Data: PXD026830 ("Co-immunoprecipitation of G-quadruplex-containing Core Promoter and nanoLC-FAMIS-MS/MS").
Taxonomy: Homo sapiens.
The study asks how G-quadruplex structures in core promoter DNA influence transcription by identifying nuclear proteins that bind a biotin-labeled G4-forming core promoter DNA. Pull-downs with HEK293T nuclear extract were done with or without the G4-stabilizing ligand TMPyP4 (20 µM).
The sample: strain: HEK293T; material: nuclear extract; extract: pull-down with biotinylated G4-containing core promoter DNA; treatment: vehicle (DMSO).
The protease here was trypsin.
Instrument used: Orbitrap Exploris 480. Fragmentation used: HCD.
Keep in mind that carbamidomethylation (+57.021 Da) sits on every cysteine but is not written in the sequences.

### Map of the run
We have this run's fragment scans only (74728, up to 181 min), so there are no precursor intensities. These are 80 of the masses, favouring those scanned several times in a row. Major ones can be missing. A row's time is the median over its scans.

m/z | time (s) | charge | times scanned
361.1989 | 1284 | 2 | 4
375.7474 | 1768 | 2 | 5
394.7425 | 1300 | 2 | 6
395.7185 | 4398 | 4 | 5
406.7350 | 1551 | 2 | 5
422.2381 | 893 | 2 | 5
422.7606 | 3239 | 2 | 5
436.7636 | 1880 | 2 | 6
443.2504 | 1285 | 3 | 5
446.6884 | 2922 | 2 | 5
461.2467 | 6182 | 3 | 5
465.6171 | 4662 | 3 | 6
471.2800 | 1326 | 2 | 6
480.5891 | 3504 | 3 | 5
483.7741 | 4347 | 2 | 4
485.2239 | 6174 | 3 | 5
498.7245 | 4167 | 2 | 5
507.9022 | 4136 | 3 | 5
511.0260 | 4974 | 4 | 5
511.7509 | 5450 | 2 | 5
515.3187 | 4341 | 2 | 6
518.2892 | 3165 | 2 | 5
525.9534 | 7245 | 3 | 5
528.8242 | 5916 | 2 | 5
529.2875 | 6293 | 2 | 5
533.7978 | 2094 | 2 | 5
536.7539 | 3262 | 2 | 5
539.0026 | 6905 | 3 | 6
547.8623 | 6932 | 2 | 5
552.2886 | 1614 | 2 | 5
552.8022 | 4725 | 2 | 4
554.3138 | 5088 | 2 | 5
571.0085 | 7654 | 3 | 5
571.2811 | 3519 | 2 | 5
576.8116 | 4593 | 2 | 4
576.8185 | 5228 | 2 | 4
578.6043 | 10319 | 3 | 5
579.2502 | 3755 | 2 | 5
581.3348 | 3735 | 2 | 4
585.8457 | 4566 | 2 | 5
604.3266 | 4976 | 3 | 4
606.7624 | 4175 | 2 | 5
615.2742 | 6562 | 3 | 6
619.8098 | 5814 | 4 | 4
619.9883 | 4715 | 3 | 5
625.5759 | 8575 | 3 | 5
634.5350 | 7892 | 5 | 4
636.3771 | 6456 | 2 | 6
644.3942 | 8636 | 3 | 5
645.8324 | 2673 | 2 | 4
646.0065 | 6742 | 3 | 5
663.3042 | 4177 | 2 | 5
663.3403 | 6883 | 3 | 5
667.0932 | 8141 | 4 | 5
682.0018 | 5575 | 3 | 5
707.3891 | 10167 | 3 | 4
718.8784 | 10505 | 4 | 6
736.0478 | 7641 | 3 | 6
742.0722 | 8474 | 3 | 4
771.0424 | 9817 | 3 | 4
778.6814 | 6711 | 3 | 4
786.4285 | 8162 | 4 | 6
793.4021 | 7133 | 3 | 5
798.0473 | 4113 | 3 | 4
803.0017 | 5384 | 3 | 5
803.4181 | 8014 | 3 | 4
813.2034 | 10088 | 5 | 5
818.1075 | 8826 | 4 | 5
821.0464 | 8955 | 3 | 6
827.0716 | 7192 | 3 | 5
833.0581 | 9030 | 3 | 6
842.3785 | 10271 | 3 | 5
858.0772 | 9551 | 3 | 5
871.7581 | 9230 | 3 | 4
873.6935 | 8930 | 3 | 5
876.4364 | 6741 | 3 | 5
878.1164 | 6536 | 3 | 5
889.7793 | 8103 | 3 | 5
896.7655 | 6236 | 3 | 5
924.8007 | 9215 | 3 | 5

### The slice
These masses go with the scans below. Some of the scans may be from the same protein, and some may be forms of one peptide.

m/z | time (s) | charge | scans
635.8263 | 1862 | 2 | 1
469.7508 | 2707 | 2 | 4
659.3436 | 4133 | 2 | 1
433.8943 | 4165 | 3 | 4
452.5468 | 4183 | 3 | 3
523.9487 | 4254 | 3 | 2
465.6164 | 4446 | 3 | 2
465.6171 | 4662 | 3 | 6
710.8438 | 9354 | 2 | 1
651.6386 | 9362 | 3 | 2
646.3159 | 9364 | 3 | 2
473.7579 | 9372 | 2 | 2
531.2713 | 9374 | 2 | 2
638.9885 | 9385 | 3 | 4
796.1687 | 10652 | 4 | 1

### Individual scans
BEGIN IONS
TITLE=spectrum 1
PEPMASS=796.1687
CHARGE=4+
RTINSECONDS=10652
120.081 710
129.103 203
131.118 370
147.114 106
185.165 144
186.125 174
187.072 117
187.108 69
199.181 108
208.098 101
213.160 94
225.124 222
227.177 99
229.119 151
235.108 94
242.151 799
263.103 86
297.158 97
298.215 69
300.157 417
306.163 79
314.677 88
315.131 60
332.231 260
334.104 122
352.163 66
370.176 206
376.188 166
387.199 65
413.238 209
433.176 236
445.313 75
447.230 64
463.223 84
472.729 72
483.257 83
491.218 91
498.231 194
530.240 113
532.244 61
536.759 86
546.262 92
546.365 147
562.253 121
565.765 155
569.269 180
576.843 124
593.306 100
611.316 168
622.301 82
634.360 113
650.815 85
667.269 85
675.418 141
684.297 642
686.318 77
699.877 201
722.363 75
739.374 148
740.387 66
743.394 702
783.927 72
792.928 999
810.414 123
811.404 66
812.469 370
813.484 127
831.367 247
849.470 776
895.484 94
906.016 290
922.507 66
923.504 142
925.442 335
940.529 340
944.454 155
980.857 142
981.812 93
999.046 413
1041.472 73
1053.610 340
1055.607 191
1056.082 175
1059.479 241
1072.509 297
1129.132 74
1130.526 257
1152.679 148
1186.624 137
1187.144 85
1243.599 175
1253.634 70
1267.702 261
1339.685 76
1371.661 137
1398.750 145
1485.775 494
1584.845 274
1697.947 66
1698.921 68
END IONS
First choice: IQPGSQQADFLDALIVSMDVIQHETIGKK
Est. probability: 99%
Protein: X-ray repair cross-complementing protein 5 (XRCC5, P13010)
Fragment annotation: imm. F 120.081, y1-H2O 129.103, y1 147.114, internal-IV-CO 185.165, internal-GK 186.125, internal-AD 187.072, internal-VS 187.108, internal-LI-CO 199.181, internal-IV 213.160, b2-NH3 225.124, internal-LI 227.177, internal-LD 229.119, internal-DF-CO 235.108, b2 242.151, internal-DF 263.103, internal-ALI 298.215, internal-LDA 300.157, internal-QAD 315.131, y3 332.231, internal-QPGS 370.176, internal-DFL 376.188, internal-LDAL 413.238, internal-VSMD 433.176, y4 445.313, b5 483.257, internal-DFLD 491.218, internal-PGSQQ 498.231, y5 546.365, internal-PGSQQA 569.269, y10 2+ 576.843, b6-H2O 593.306, b6 611.316, y11 2+ 634.360, y12 2+ 699.877, b7 739.374, y13 2+ 743.394, y14-H2O 2+ 783.927, y14 2+ 792.928, b8 810.414, y7 812.469, y15 2+ 849.470, y16 2+ 906.016, y8-H2O 922.507, y8-NH3 923.504, b9 925.442, y8 940.529, y27 3+ 980.857, y18 2+ 999.046, y9 1053.610, b10 1072.509, y20 2+ 1129.132, y10 1152.679, y21 2+ 1186.624, y11 1267.702, b13 1371.661, y12 1398.750, y13 1485.775, y14 1584.845, y15 1697.947

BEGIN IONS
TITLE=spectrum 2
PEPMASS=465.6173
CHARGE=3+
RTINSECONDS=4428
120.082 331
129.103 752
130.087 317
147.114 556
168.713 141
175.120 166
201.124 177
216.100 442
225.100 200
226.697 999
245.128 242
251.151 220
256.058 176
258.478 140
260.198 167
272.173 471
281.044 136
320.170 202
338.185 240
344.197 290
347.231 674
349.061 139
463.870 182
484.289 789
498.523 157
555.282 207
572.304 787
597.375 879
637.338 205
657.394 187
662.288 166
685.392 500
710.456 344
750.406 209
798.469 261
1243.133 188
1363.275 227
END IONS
First choice: KSQLDIIIHSLK
Est. probability: 99%
Protein: X-ray repair cross-complementing protein 5 (XRCC5, P13010)
Fragment annotation: y1-H2O 129.103, y1-NH3 130.087, y1 147.114, internal-SL 201.124, internal-SQ 216.100, internal-HS 225.100, internal-IH 251.151, y2 260.198, internal-IHS-H2O 320.170, internal-IHS 338.185, b3 344.197, y3 347.231, y4 484.289, b5-NH3 555.282, b5 572.304, y5 597.375, a6 657.394, b6 685.392, y6 710.456, b7 798.469

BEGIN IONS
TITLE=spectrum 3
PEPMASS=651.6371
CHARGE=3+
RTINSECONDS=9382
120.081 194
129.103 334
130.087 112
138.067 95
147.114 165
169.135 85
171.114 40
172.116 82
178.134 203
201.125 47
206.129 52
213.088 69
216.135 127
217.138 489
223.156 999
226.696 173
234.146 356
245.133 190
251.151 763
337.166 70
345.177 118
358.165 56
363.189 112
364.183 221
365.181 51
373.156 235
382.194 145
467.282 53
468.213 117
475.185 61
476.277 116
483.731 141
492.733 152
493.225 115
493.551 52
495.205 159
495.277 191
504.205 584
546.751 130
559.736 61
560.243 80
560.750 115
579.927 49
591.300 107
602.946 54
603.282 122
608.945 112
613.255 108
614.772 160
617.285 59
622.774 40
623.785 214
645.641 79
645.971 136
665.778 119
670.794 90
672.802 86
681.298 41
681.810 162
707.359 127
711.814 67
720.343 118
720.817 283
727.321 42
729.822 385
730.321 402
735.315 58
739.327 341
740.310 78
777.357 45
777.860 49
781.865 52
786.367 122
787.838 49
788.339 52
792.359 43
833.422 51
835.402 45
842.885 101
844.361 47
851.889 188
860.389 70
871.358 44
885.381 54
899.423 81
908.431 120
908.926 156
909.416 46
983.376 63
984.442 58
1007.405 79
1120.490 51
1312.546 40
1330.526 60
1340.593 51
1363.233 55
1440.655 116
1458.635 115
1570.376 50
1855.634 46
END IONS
First choice: HLMLPDFDLLEDIESK with a calcium ion in place of two protons (+37.947 Da) (unlocalised)
Est. probability: 90%
Protein: X-ray repair cross-complementing protein 5 (XRCC5, P13010)
Fragment annotation: imm. F 120.081, y1-H2O 129.103, y1-NH3 130.087, y1 147.114, internal-PD 213.088, y2-H2O 216.135, internal-LM-CO 217.138, a2 223.156, y2 234.146, internal-LM 245.133, b2 251.151, y3-H2O 345.177, internal-LED 358.165, y3 363.189, b3-H2O 364.183, b3 382.194, a4 467.282, y4 476.277, b8-H2O 2+ 495.205, b4 495.277, b8 2+ 504.205, b9 2+ 560.750, y5 591.300, y10-H2O 2+ 614.772, b10 2+ 617.285, y10 2+ 623.785, precursor-H2O 3+ 645.641, precursor-NH3 3+ 645.971, b11-H2O 2+ 672.802, y11 2+ 681.298, b11 2+ 681.810, b6 707.359, y6 720.343, y12-H2O 2+ 720.817, y12 2+ 729.822, b12-H2O 2+ 730.321, b12 2+ 739.327, y13-H2O 2+ 777.357, y13-NH3 2+ 777.860, y13 2+ 786.367, y7 833.422, y14-H2O 2+ 842.885, y14 2+ 851.889, b14 2+ 860.389, y15-H2O 2+ 899.423, y15 2+ 908.431, y15 2+ isotope 908.926, b8 1007.405, b9 1120.490, y12 1458.635

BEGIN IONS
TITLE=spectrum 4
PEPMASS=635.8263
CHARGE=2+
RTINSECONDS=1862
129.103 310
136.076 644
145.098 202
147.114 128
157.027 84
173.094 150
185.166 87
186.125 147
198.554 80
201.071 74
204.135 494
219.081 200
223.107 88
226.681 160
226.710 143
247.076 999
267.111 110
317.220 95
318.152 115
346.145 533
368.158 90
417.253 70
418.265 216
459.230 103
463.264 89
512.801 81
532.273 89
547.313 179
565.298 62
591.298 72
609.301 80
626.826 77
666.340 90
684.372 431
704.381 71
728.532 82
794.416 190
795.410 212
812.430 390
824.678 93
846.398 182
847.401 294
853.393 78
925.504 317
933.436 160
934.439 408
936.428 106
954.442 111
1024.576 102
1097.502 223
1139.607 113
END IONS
First choice: MDVIQHETIGK
Est. probability: 99%
Protein: X-ray repair cross-complementing protein 5 (XRCC5, P13010)
Fragment annotation: y1-H2O 129.103, y1 147.114, y2-H2O 186.125, y2 204.135, a2 219.081, b2 247.076, internal-HE 267.111, y3 317.220, a3 318.152, b3 346.145, internal-HET 368.158, y4 418.265, b4 459.230, y8 2+ 463.264, y9 2+ 512.801, y5 547.313, precursor-H2O 2+ 626.826, y6 684.372, y7-H2O 794.416, y7-NH3 795.410, y7 812.430, b7 853.393, y8 925.504, b8-H2O 936.428, b8 954.442, y9 1024.576, y10 1139.607

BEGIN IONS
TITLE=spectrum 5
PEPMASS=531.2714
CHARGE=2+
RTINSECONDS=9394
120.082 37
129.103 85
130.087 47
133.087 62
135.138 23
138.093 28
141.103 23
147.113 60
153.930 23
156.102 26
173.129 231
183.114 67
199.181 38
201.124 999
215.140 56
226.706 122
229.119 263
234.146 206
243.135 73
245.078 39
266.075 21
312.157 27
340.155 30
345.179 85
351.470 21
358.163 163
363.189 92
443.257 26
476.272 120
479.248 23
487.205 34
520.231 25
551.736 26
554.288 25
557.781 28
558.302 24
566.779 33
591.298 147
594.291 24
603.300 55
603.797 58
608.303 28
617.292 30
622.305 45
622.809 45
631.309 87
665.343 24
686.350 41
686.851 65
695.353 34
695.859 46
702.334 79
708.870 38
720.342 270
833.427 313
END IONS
Relative to scan 3, this peptide measures about 891.36 Da lighter. Shared peaks include scan 3's y1, y2, y3, y4, y5, y6 and y7.
First choice: DLLEDIESK
Est. probability: 99%
Protein: X-ray repair cross-complementing protein 5 (XRCC5, P13010)
Fragment annotation: y1-H2O 129.103, y1-NH3 130.087, y1 147.113, a2 201.124, internal-LE-CO 215.140, b2 229.119, y2 234.146, internal-LE 243.135, internal-ED 245.078, y3-H2O 345.179, internal-LED 358.163, y3 363.189, y4 476.272, internal-EDIE 487.205, y5 591.298, y6-H2O 702.334, y6 720.342, y7 833.427

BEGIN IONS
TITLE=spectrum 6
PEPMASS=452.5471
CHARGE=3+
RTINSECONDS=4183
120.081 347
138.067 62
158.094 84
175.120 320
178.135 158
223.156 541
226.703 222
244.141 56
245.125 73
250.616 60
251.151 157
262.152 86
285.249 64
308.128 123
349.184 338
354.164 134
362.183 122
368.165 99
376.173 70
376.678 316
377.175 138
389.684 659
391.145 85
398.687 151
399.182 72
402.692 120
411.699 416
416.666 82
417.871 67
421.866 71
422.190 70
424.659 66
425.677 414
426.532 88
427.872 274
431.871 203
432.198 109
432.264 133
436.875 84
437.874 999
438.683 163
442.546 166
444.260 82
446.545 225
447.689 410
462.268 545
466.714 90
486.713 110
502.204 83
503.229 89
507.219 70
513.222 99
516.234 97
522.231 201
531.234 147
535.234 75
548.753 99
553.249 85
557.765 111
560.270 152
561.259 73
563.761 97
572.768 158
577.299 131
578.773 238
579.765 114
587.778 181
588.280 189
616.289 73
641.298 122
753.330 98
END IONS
First choice: HIEIFTDLSSR and a calcium ion in place of two protons (+37.947 Da), position not fixed by the fragments
Est. probability: 90%
Protein: X-ray repair cross-complementing protein 5 (XRCC5, P13010)
Fragment annotation: imm. F 120.081, y1-NH3 158.094, y1 175.120, a2 223.156, y2-H2O 244.141, y2-NH3 245.125, b2 251.151, y2 262.152, y3 349.184, b7-H2O 2+ 438.683, y4-H2O 444.260, precursor-H2O 3+ 446.545, b7 2+ 447.689, y4 462.268, y9 2+ 553.249, y5-NH3 560.270, y5 577.299

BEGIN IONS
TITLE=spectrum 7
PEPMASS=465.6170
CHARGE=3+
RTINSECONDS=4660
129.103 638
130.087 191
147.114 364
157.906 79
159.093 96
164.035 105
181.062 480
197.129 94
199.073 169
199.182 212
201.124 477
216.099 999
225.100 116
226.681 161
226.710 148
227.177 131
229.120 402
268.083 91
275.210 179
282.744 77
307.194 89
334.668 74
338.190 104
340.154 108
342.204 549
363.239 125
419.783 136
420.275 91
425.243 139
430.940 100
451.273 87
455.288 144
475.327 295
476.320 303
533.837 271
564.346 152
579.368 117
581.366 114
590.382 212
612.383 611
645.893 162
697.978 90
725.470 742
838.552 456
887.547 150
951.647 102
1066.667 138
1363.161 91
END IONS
First choice: SQLDIIIHSLKK
Est. probability: 99%
Protein: X-ray repair cross-complementing protein 5 (XRCC5, P13010)
Fragment annotation: y1-H2O 129.103, y1-NH3 130.087, y1 147.114, b2-NH3 199.073, internal-II-CO 199.182, internal-SL 201.124, b2 216.099, internal-HS 225.100, internal-II 227.177, internal-LD 229.120, y2 275.210, internal-LDI 342.204, y6 2+ 363.239, y7 2+ 419.783, internal-LDII 455.288, y4 475.327, y8 2+ 476.320, y9 2+ 533.837, y10-H2O 2+ 581.366, y10 2+ 590.382, y5 612.383, y11-NH3 2+ 645.893, y6 725.470, y7 838.552, y8 951.647, y9 1066.667

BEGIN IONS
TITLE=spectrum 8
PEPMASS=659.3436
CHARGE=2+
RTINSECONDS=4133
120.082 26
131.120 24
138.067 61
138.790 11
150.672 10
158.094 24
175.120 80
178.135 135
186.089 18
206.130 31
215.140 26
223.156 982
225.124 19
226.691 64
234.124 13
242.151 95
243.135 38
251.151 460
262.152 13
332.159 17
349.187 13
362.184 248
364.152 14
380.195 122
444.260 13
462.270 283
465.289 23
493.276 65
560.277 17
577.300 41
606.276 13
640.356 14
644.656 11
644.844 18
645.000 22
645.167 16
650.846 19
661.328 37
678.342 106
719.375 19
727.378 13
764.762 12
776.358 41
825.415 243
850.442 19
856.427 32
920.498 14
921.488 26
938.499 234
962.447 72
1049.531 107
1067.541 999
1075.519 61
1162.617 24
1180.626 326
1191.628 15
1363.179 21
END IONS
Against scan 6, the neutral mass is about 37.95 Da lighter. Recurring here: scan 6's b2, y1, y2, y3, y4 and y5.
First choice: HIEIFTDLSSR
Est. probability: 99%
Protein: X-ray repair cross-complementing protein 5 (XRCC5, P13010)
Fragment annotation: imm. F 120.082, y1-NH3 158.094, y1 175.120, internal-IE-CO 215.140, a2 223.156, internal-IE-H2O 225.124, internal-IE 243.135, b2 251.151, y2 262.152, y3-NH3 332.159, y3 349.187, b3-H2O 362.184, internal-FTD 364.152, b3 380.195, y4-H2O 444.260, y4 462.270, b4 493.276, y5 577.300, y6 678.342, y7 825.415, b7 856.427, y8 938.499, y9-H2O 1049.531, y9 1067.541, y10-H2O 1162.617, y10 1180.626

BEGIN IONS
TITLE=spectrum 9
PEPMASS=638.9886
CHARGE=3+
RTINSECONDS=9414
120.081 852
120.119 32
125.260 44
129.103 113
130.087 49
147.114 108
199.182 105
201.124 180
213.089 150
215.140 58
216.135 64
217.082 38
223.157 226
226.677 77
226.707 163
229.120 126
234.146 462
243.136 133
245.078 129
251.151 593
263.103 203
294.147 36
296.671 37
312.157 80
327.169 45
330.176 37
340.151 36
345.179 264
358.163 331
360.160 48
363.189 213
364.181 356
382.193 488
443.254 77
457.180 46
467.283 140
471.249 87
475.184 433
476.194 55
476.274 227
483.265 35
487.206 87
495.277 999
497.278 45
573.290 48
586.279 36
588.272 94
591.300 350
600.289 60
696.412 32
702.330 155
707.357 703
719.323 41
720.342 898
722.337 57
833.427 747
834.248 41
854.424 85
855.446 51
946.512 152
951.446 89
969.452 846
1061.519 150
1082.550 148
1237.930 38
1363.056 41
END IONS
Against scan 3, this peptide measures about 37.95 Da lighter. The peaks in common include that scan's b6, y1, y2, y3, y4, y5, y6 and y7. Moved by the same mass: that scan's b8 to 969.452.
First choice: HLMLPDFDLLEDIESK
Est. probability: 99%
Protein: X-ray repair cross-complementing protein 5 (XRCC5, P13010)
Fragment annotation: imm. F 120.081, y1-H2O 129.103, y1-NH3 130.087, y1 147.114, internal-DL-CO 201.124, internal-PD 213.089, internal-LE-CO 215.140, y2-H2O 216.135, internal-ES 217.082, a2 223.157, internal-DL 229.120, y2 234.146, internal-LE 243.136, internal-ED 245.078, b2 251.151, internal-DF 263.103, b5 2+ 296.671, internal-LED-H2O 340.151, y3-H2O 345.179, internal-LED 358.163, y3 363.189, b3-H2O 364.181, b3 382.193, a4 467.283, internal-DLLE 471.249, internal-PDFD 475.184, y4 476.274, internal-EDIE 487.206, b4 495.277, y5-H2O 573.290, internal-PDFDL 588.272, y5 591.300, y6-H2O 702.330, b6 707.357, y6 720.342, y7 833.427, b7 854.424, y8 946.512, b8-H2O 951.446, b8 969.452

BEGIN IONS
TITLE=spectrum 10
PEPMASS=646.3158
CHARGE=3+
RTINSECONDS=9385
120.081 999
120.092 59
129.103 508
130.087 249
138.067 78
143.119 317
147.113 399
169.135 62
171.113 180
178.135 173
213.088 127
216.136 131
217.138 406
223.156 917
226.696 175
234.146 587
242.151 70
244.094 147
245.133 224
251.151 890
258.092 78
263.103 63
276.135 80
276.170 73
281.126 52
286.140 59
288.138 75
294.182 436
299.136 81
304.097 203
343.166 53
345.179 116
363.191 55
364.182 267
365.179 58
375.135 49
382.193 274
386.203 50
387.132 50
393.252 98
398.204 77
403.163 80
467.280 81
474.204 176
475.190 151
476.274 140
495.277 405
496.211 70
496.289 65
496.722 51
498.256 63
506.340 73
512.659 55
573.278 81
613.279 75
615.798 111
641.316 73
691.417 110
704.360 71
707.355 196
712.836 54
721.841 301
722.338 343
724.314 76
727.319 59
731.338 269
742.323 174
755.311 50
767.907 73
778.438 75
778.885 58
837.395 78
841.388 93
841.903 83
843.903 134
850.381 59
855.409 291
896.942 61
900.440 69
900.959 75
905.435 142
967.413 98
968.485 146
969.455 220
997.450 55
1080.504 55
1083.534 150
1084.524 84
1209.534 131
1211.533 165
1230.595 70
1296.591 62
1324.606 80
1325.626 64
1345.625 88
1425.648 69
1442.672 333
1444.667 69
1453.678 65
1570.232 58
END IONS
Relative to scan 9, this peptide measures about 21.98 Da heavier. The peaks in common include that scan's b3, b4, b6, b8, y1, y2, y3 and y4. Shifted by that mass: that scan's y5 to 613.279, y6 to 742.323, y7 to 855.409, y8 to 968.485.
First choice: HLMLPDFDLLEDIESK + a sodium ion in place of a proton (+21.982 Da) (site open)
Est. probability: 90%
Protein: X-ray repair cross-complementing protein 5 (XRCC5, P13010)
Fragment annotation: imm. F 120.081, y1-H2O 129.103, y1-NH3 130.087, y1 147.113, internal-PD 213.088, y2-H2O 216.136, internal-LM-CO 217.138, a2 223.156, y2 234.146, internal-LM 245.133, b2 251.151, internal-DF 263.103, y3-H2O 345.179, y3 363.191, b3-H2O 364.182, b3 382.193, a4 467.280, y4 476.274, b4 495.277, y5 613.279, y10 2+ 615.798, b6 707.355, y12-H2O 2+ 712.836, y12 2+ 721.841, b12-H2O 2+ 722.338, y6-H2O 724.314, b12 2+ 731.338, y6 742.323, b13-H2O 2+ 778.885, y7-H2O 837.395, y14 2+ 843.903, y7 855.409, y15 2+ 900.440, y8 968.485, b8 969.455, y9 1083.534, y10 1230.595, y11 1345.625, y12-NH3 1425.648, y12 1442.672

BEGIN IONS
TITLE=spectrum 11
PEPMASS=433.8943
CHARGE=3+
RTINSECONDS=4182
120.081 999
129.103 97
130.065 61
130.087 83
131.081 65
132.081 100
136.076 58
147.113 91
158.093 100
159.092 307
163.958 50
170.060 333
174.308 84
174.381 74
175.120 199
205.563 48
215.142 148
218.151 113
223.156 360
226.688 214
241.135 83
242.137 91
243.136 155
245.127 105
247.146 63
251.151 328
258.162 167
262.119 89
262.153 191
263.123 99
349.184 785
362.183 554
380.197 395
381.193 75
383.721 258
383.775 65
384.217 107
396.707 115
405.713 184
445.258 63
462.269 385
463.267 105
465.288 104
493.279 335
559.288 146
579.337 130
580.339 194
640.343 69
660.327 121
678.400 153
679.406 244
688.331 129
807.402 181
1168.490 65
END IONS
Relative to scan 8, the neutral mass is about 18.01 Da lighter. The peaks in common include that scan's b2, b3, b4, y1, y2, y3 and y4. Shifted by that mass: that scan's y5 to 559.288, y6 to 660.327, y7 to 807.402.
First choice: HIEIFTD(-18.01)LSSR
Est. probability: 85%
Close rivals: HIEIFT(-18.01)DLSSR, probability 5%
Protein: X-ray repair cross-complementing protein 5 (XRCC5, P13010)
Fragment annotation (first sequence): imm. F 120.081, y1-NH3 158.093, y1 175.120, internal-IE-CO 215.142, a2 223.156, internal-IE 243.136, y2-NH3 245.127, b4 2+ 247.146, b2 251.151, y2 262.153, y3 349.184, b3-H2O 362.183, b3 380.197, y4 462.269, b4 493.279, y5 559.288, b5 640.343, y6 660.327, y7 807.402

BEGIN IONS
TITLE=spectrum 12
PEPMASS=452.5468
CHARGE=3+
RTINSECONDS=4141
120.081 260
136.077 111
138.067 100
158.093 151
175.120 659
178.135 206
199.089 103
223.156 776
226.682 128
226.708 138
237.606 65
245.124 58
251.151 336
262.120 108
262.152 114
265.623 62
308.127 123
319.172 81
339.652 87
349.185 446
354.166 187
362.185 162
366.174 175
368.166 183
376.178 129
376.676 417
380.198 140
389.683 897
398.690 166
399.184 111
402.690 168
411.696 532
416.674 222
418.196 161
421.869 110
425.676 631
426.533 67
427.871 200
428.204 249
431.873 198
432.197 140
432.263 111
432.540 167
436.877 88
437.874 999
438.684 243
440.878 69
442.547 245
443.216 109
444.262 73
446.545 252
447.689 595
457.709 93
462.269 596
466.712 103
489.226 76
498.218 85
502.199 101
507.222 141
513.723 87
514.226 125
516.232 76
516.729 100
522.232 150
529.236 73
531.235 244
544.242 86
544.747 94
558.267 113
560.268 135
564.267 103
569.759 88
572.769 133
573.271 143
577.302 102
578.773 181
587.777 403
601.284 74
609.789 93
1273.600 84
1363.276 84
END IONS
The same precursor as scan 6. A modification may sit on another residue here, which would move the fragments between the two sites. Shared peaks include scan 6's b2, b7 2+, y1, y2, y3 and y4.
First choice: HIEIFTDLSSR + a calcium ion in place of two protons (+37.947 Da) (site open)
Est. probability: 90%
Protein: X-ray repair cross-complementing protein 5 (XRCC5, P13010)
Fragment annotation: imm. F 120.081, y1-NH3 158.093, y1 175.120, a2 223.156, y2-NH3 245.124, b2 251.151, y2 262.152, y5 2+ 308.127, y3 349.185, b3-H2O 362.185, b3 380.198, b7-H2O 2+ 438.684, y4-H2O 444.262, precursor-H2O 3+ 446.545, b7 2+ 447.689, y4 462.269, y9-H2O 2+ 544.242, y9-H2O 2+ isotope 544.747, y10-NH3 2+ 601.284, y10 2+ 609.789

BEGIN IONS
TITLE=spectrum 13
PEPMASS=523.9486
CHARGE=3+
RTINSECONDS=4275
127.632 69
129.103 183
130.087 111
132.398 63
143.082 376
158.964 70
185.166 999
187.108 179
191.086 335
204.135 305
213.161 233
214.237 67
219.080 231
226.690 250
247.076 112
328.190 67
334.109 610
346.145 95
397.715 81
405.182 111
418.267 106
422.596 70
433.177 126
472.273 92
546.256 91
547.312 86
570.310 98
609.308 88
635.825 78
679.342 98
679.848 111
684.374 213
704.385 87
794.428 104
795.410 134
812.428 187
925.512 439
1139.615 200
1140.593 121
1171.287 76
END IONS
Relative to scan 4, the neutral mass is about 299.19 Da heavier. Shared peaks include that scan's y2, y4, y5, y6, y7, y8 and y10. Moved by the same mass: scan 4's b2 to 546.256 (b5 here).
First choice: IVSMDVIQHETIGK
Est. probability: 99%
Protein: X-ray repair cross-complementing protein 5 (XRCC5, P13010)
Fragment annotation: y1-H2O 129.103, y1-NH3 130.087, a2 185.166, y2-NH3 187.108, internal-SM-CO 191.086, y2 204.135, b2 213.161, internal-SM 219.080, internal-MD 247.076, internal-DVI 328.190, internal-SMD 334.109, internal-MDV 346.145, y7-H2O 2+ 397.715, y4 418.267, internal-VSMD 433.177, b5 546.256, y5 547.312, y10 2+ 570.310, y11 2+ 635.825, y12 2+ 679.342, y12 2+ isotope 679.848, y6 684.374, y7-H2O 794.428, y7-NH3 795.410, y7 812.428, y8 925.512, y10 1139.615

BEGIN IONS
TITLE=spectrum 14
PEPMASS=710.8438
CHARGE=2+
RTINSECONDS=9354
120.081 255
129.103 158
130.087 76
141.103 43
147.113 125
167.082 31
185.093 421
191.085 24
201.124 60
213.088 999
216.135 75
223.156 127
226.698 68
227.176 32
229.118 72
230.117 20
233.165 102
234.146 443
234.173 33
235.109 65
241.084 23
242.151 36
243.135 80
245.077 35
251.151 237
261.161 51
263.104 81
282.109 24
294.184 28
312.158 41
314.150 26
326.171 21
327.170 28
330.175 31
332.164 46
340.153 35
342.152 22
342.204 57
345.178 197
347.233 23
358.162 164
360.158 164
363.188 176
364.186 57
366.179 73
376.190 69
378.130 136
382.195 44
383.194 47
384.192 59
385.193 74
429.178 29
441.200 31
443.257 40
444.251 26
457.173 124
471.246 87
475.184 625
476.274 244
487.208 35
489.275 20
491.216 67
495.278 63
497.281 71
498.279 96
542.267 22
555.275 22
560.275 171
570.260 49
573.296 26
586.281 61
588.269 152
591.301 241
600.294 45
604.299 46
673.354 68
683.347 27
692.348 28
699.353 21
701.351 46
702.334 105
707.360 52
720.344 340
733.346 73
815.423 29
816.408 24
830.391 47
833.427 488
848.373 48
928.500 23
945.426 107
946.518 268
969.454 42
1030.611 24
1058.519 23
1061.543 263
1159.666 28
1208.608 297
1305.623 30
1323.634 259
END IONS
Relative to scan 5, the neutral mass is about 359.14 Da heavier. Shared peaks include scan 5's y1, y2, y3, y4, y5, y6 and y7. Shifted by that mass: that scan's b2 to 588.269 (b5 here).
First choice: PDFDLLEDIESK
Est. probability: 99%
Protein: X-ray repair cross-complementing protein 5 (XRCC5, P13010)
Fragment annotation: imm. F 120.081, y1-H2O 129.103, y1-NH3 130.087, y1 147.113, a2 185.093, internal-DL-CO 201.124, b2 213.088, y2-H2O 216.135, internal-LL 227.176, internal-DL 229.118, y2 234.146, internal-DF-CO 235.109, internal-LE 243.135, internal-ED 245.077, internal-DF 263.104, a3 332.164, internal-LED-H2O 340.153, internal-DLL 342.204, y3-H2O 345.178, internal-LED 358.162, b3 360.158, y3 363.188, internal-FDL 376.190, internal-DFD 378.130, b4-H2O 457.173, internal-DLLE 471.246, b4 475.184, y4 476.274, internal-EDIE 487.208, internal-FDLL 489.275, internal-DFDL 491.216, a5 560.275, b5-H2O 570.260, y5-H2O 573.296, b5 588.269, y5 591.301, a6 673.354, b6-H2O 683.347, b6 701.351, precursor-NH3 2+ 702.334, y6 720.344, y7-H2O 815.423, y7-NH3 816.408, b7 830.391, y7 833.427, y8-H2O 928.500, b8 945.426, y8 946.518, b9 1058.519, y9 1061.543, y10 1208.608, y11-H2O 1305.623, y11 1323.634

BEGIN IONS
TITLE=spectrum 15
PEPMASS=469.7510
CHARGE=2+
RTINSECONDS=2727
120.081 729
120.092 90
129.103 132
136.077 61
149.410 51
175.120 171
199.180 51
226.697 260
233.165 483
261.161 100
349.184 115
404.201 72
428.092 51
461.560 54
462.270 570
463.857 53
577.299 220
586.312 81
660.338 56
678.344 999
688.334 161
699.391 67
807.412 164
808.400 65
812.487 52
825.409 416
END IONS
Compared with scan 8, the neutral mass is about 379.19 Da lighter. Shared peaks include that scan's y1, y3, y4, y5, y6 and y7.
First choice: IFTDLSSR
Est. probability: 99%
Protein: X-ray repair cross-complementing protein 5 (XRCC5, P13010)
Fragment annotation: imm. F 120.081, y1 175.120, a2 233.165, b2 261.161, y3 349.184, y7-H2O 2+ 404.201, y4 462.270, y5 577.299, y6-H2O 660.338, y6 678.344, y7-H2O 807.412, y7 825.409

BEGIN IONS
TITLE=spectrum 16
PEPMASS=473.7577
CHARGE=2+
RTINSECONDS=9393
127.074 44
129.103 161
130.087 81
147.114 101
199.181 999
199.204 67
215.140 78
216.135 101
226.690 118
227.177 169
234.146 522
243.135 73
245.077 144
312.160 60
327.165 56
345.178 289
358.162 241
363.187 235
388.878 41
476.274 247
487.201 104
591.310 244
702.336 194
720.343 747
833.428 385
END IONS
Relative to scan 5, this peptide measures about 115.03 Da lighter. The peaks in common include that scan's y1, y2, y3, y4, y5, y6 and y7.
First choice: LLEDIESK
Est. probability: 99%
Protein: X-ray repair cross-complementing protein 5 (XRCC5, P13010)
Fragment annotation: y1-H2O 129.103, y1-NH3 130.087, y1 147.114, a2 199.181, internal-LE-CO 215.140, y2-H2O 216.135, b2 227.177, y2 234.146, internal-LE 243.135, internal-ED 245.077, y3-H2O 345.178, internal-LED 358.162, y3 363.187, y4 476.274, y5 591.310, y6-H2O 702.336, y6 720.343, y7 833.428

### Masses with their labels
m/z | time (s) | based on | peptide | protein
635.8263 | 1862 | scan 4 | MDVIQHETIGK | XRCC5
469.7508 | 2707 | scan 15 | IFTDLSSR | XRCC5
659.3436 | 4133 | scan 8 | HIEIFTDLSSR | XRCC5
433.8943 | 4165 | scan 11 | HIEIFTD(-18.01)LSSR (site uncertain) | XRCC5
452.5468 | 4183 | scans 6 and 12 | HIEIFTDLSSR + a calcium ion in place of two protons (+37.947 Da) (site open) | XRCC5
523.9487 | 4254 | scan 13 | IVSMDVIQHETIGK | XRCC5
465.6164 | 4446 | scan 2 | KSQLDIIIHSLK | XRCC5
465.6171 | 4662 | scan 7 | SQLDIIIHSLKK | XRCC5
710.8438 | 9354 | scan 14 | PDFDLLEDIESK | XRCC5
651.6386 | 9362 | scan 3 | HLMLPDFDLLEDIESK plus a calcium ion in place of two protons (+37.947 Da), site not determined | XRCC5
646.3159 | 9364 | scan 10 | HLMLPDFDLLEDIESK + a sodium ion in place of a proton (+21.982 Da) (site open) | XRCC5
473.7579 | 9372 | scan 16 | LLEDIESK | XRCC5
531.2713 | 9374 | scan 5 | DLLEDIESK | XRCC5
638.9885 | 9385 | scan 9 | HLMLPDFDLLEDIESK | XRCC5
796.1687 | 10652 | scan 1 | IQPGSQQADFLDALIVSMDVIQHETIGKK | XRCC5

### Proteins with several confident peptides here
- Scans 1, 2, 3, 4, 5, 6, 7, 8, 9, 10, 11, 12, 13, 14, 15 and 16: 11 peptides of X-ray repair cross-complementing protein 5 (XRCC5, P13010). These scans cover residues 82-126, 131-141 and 144-156 of its 732 residues.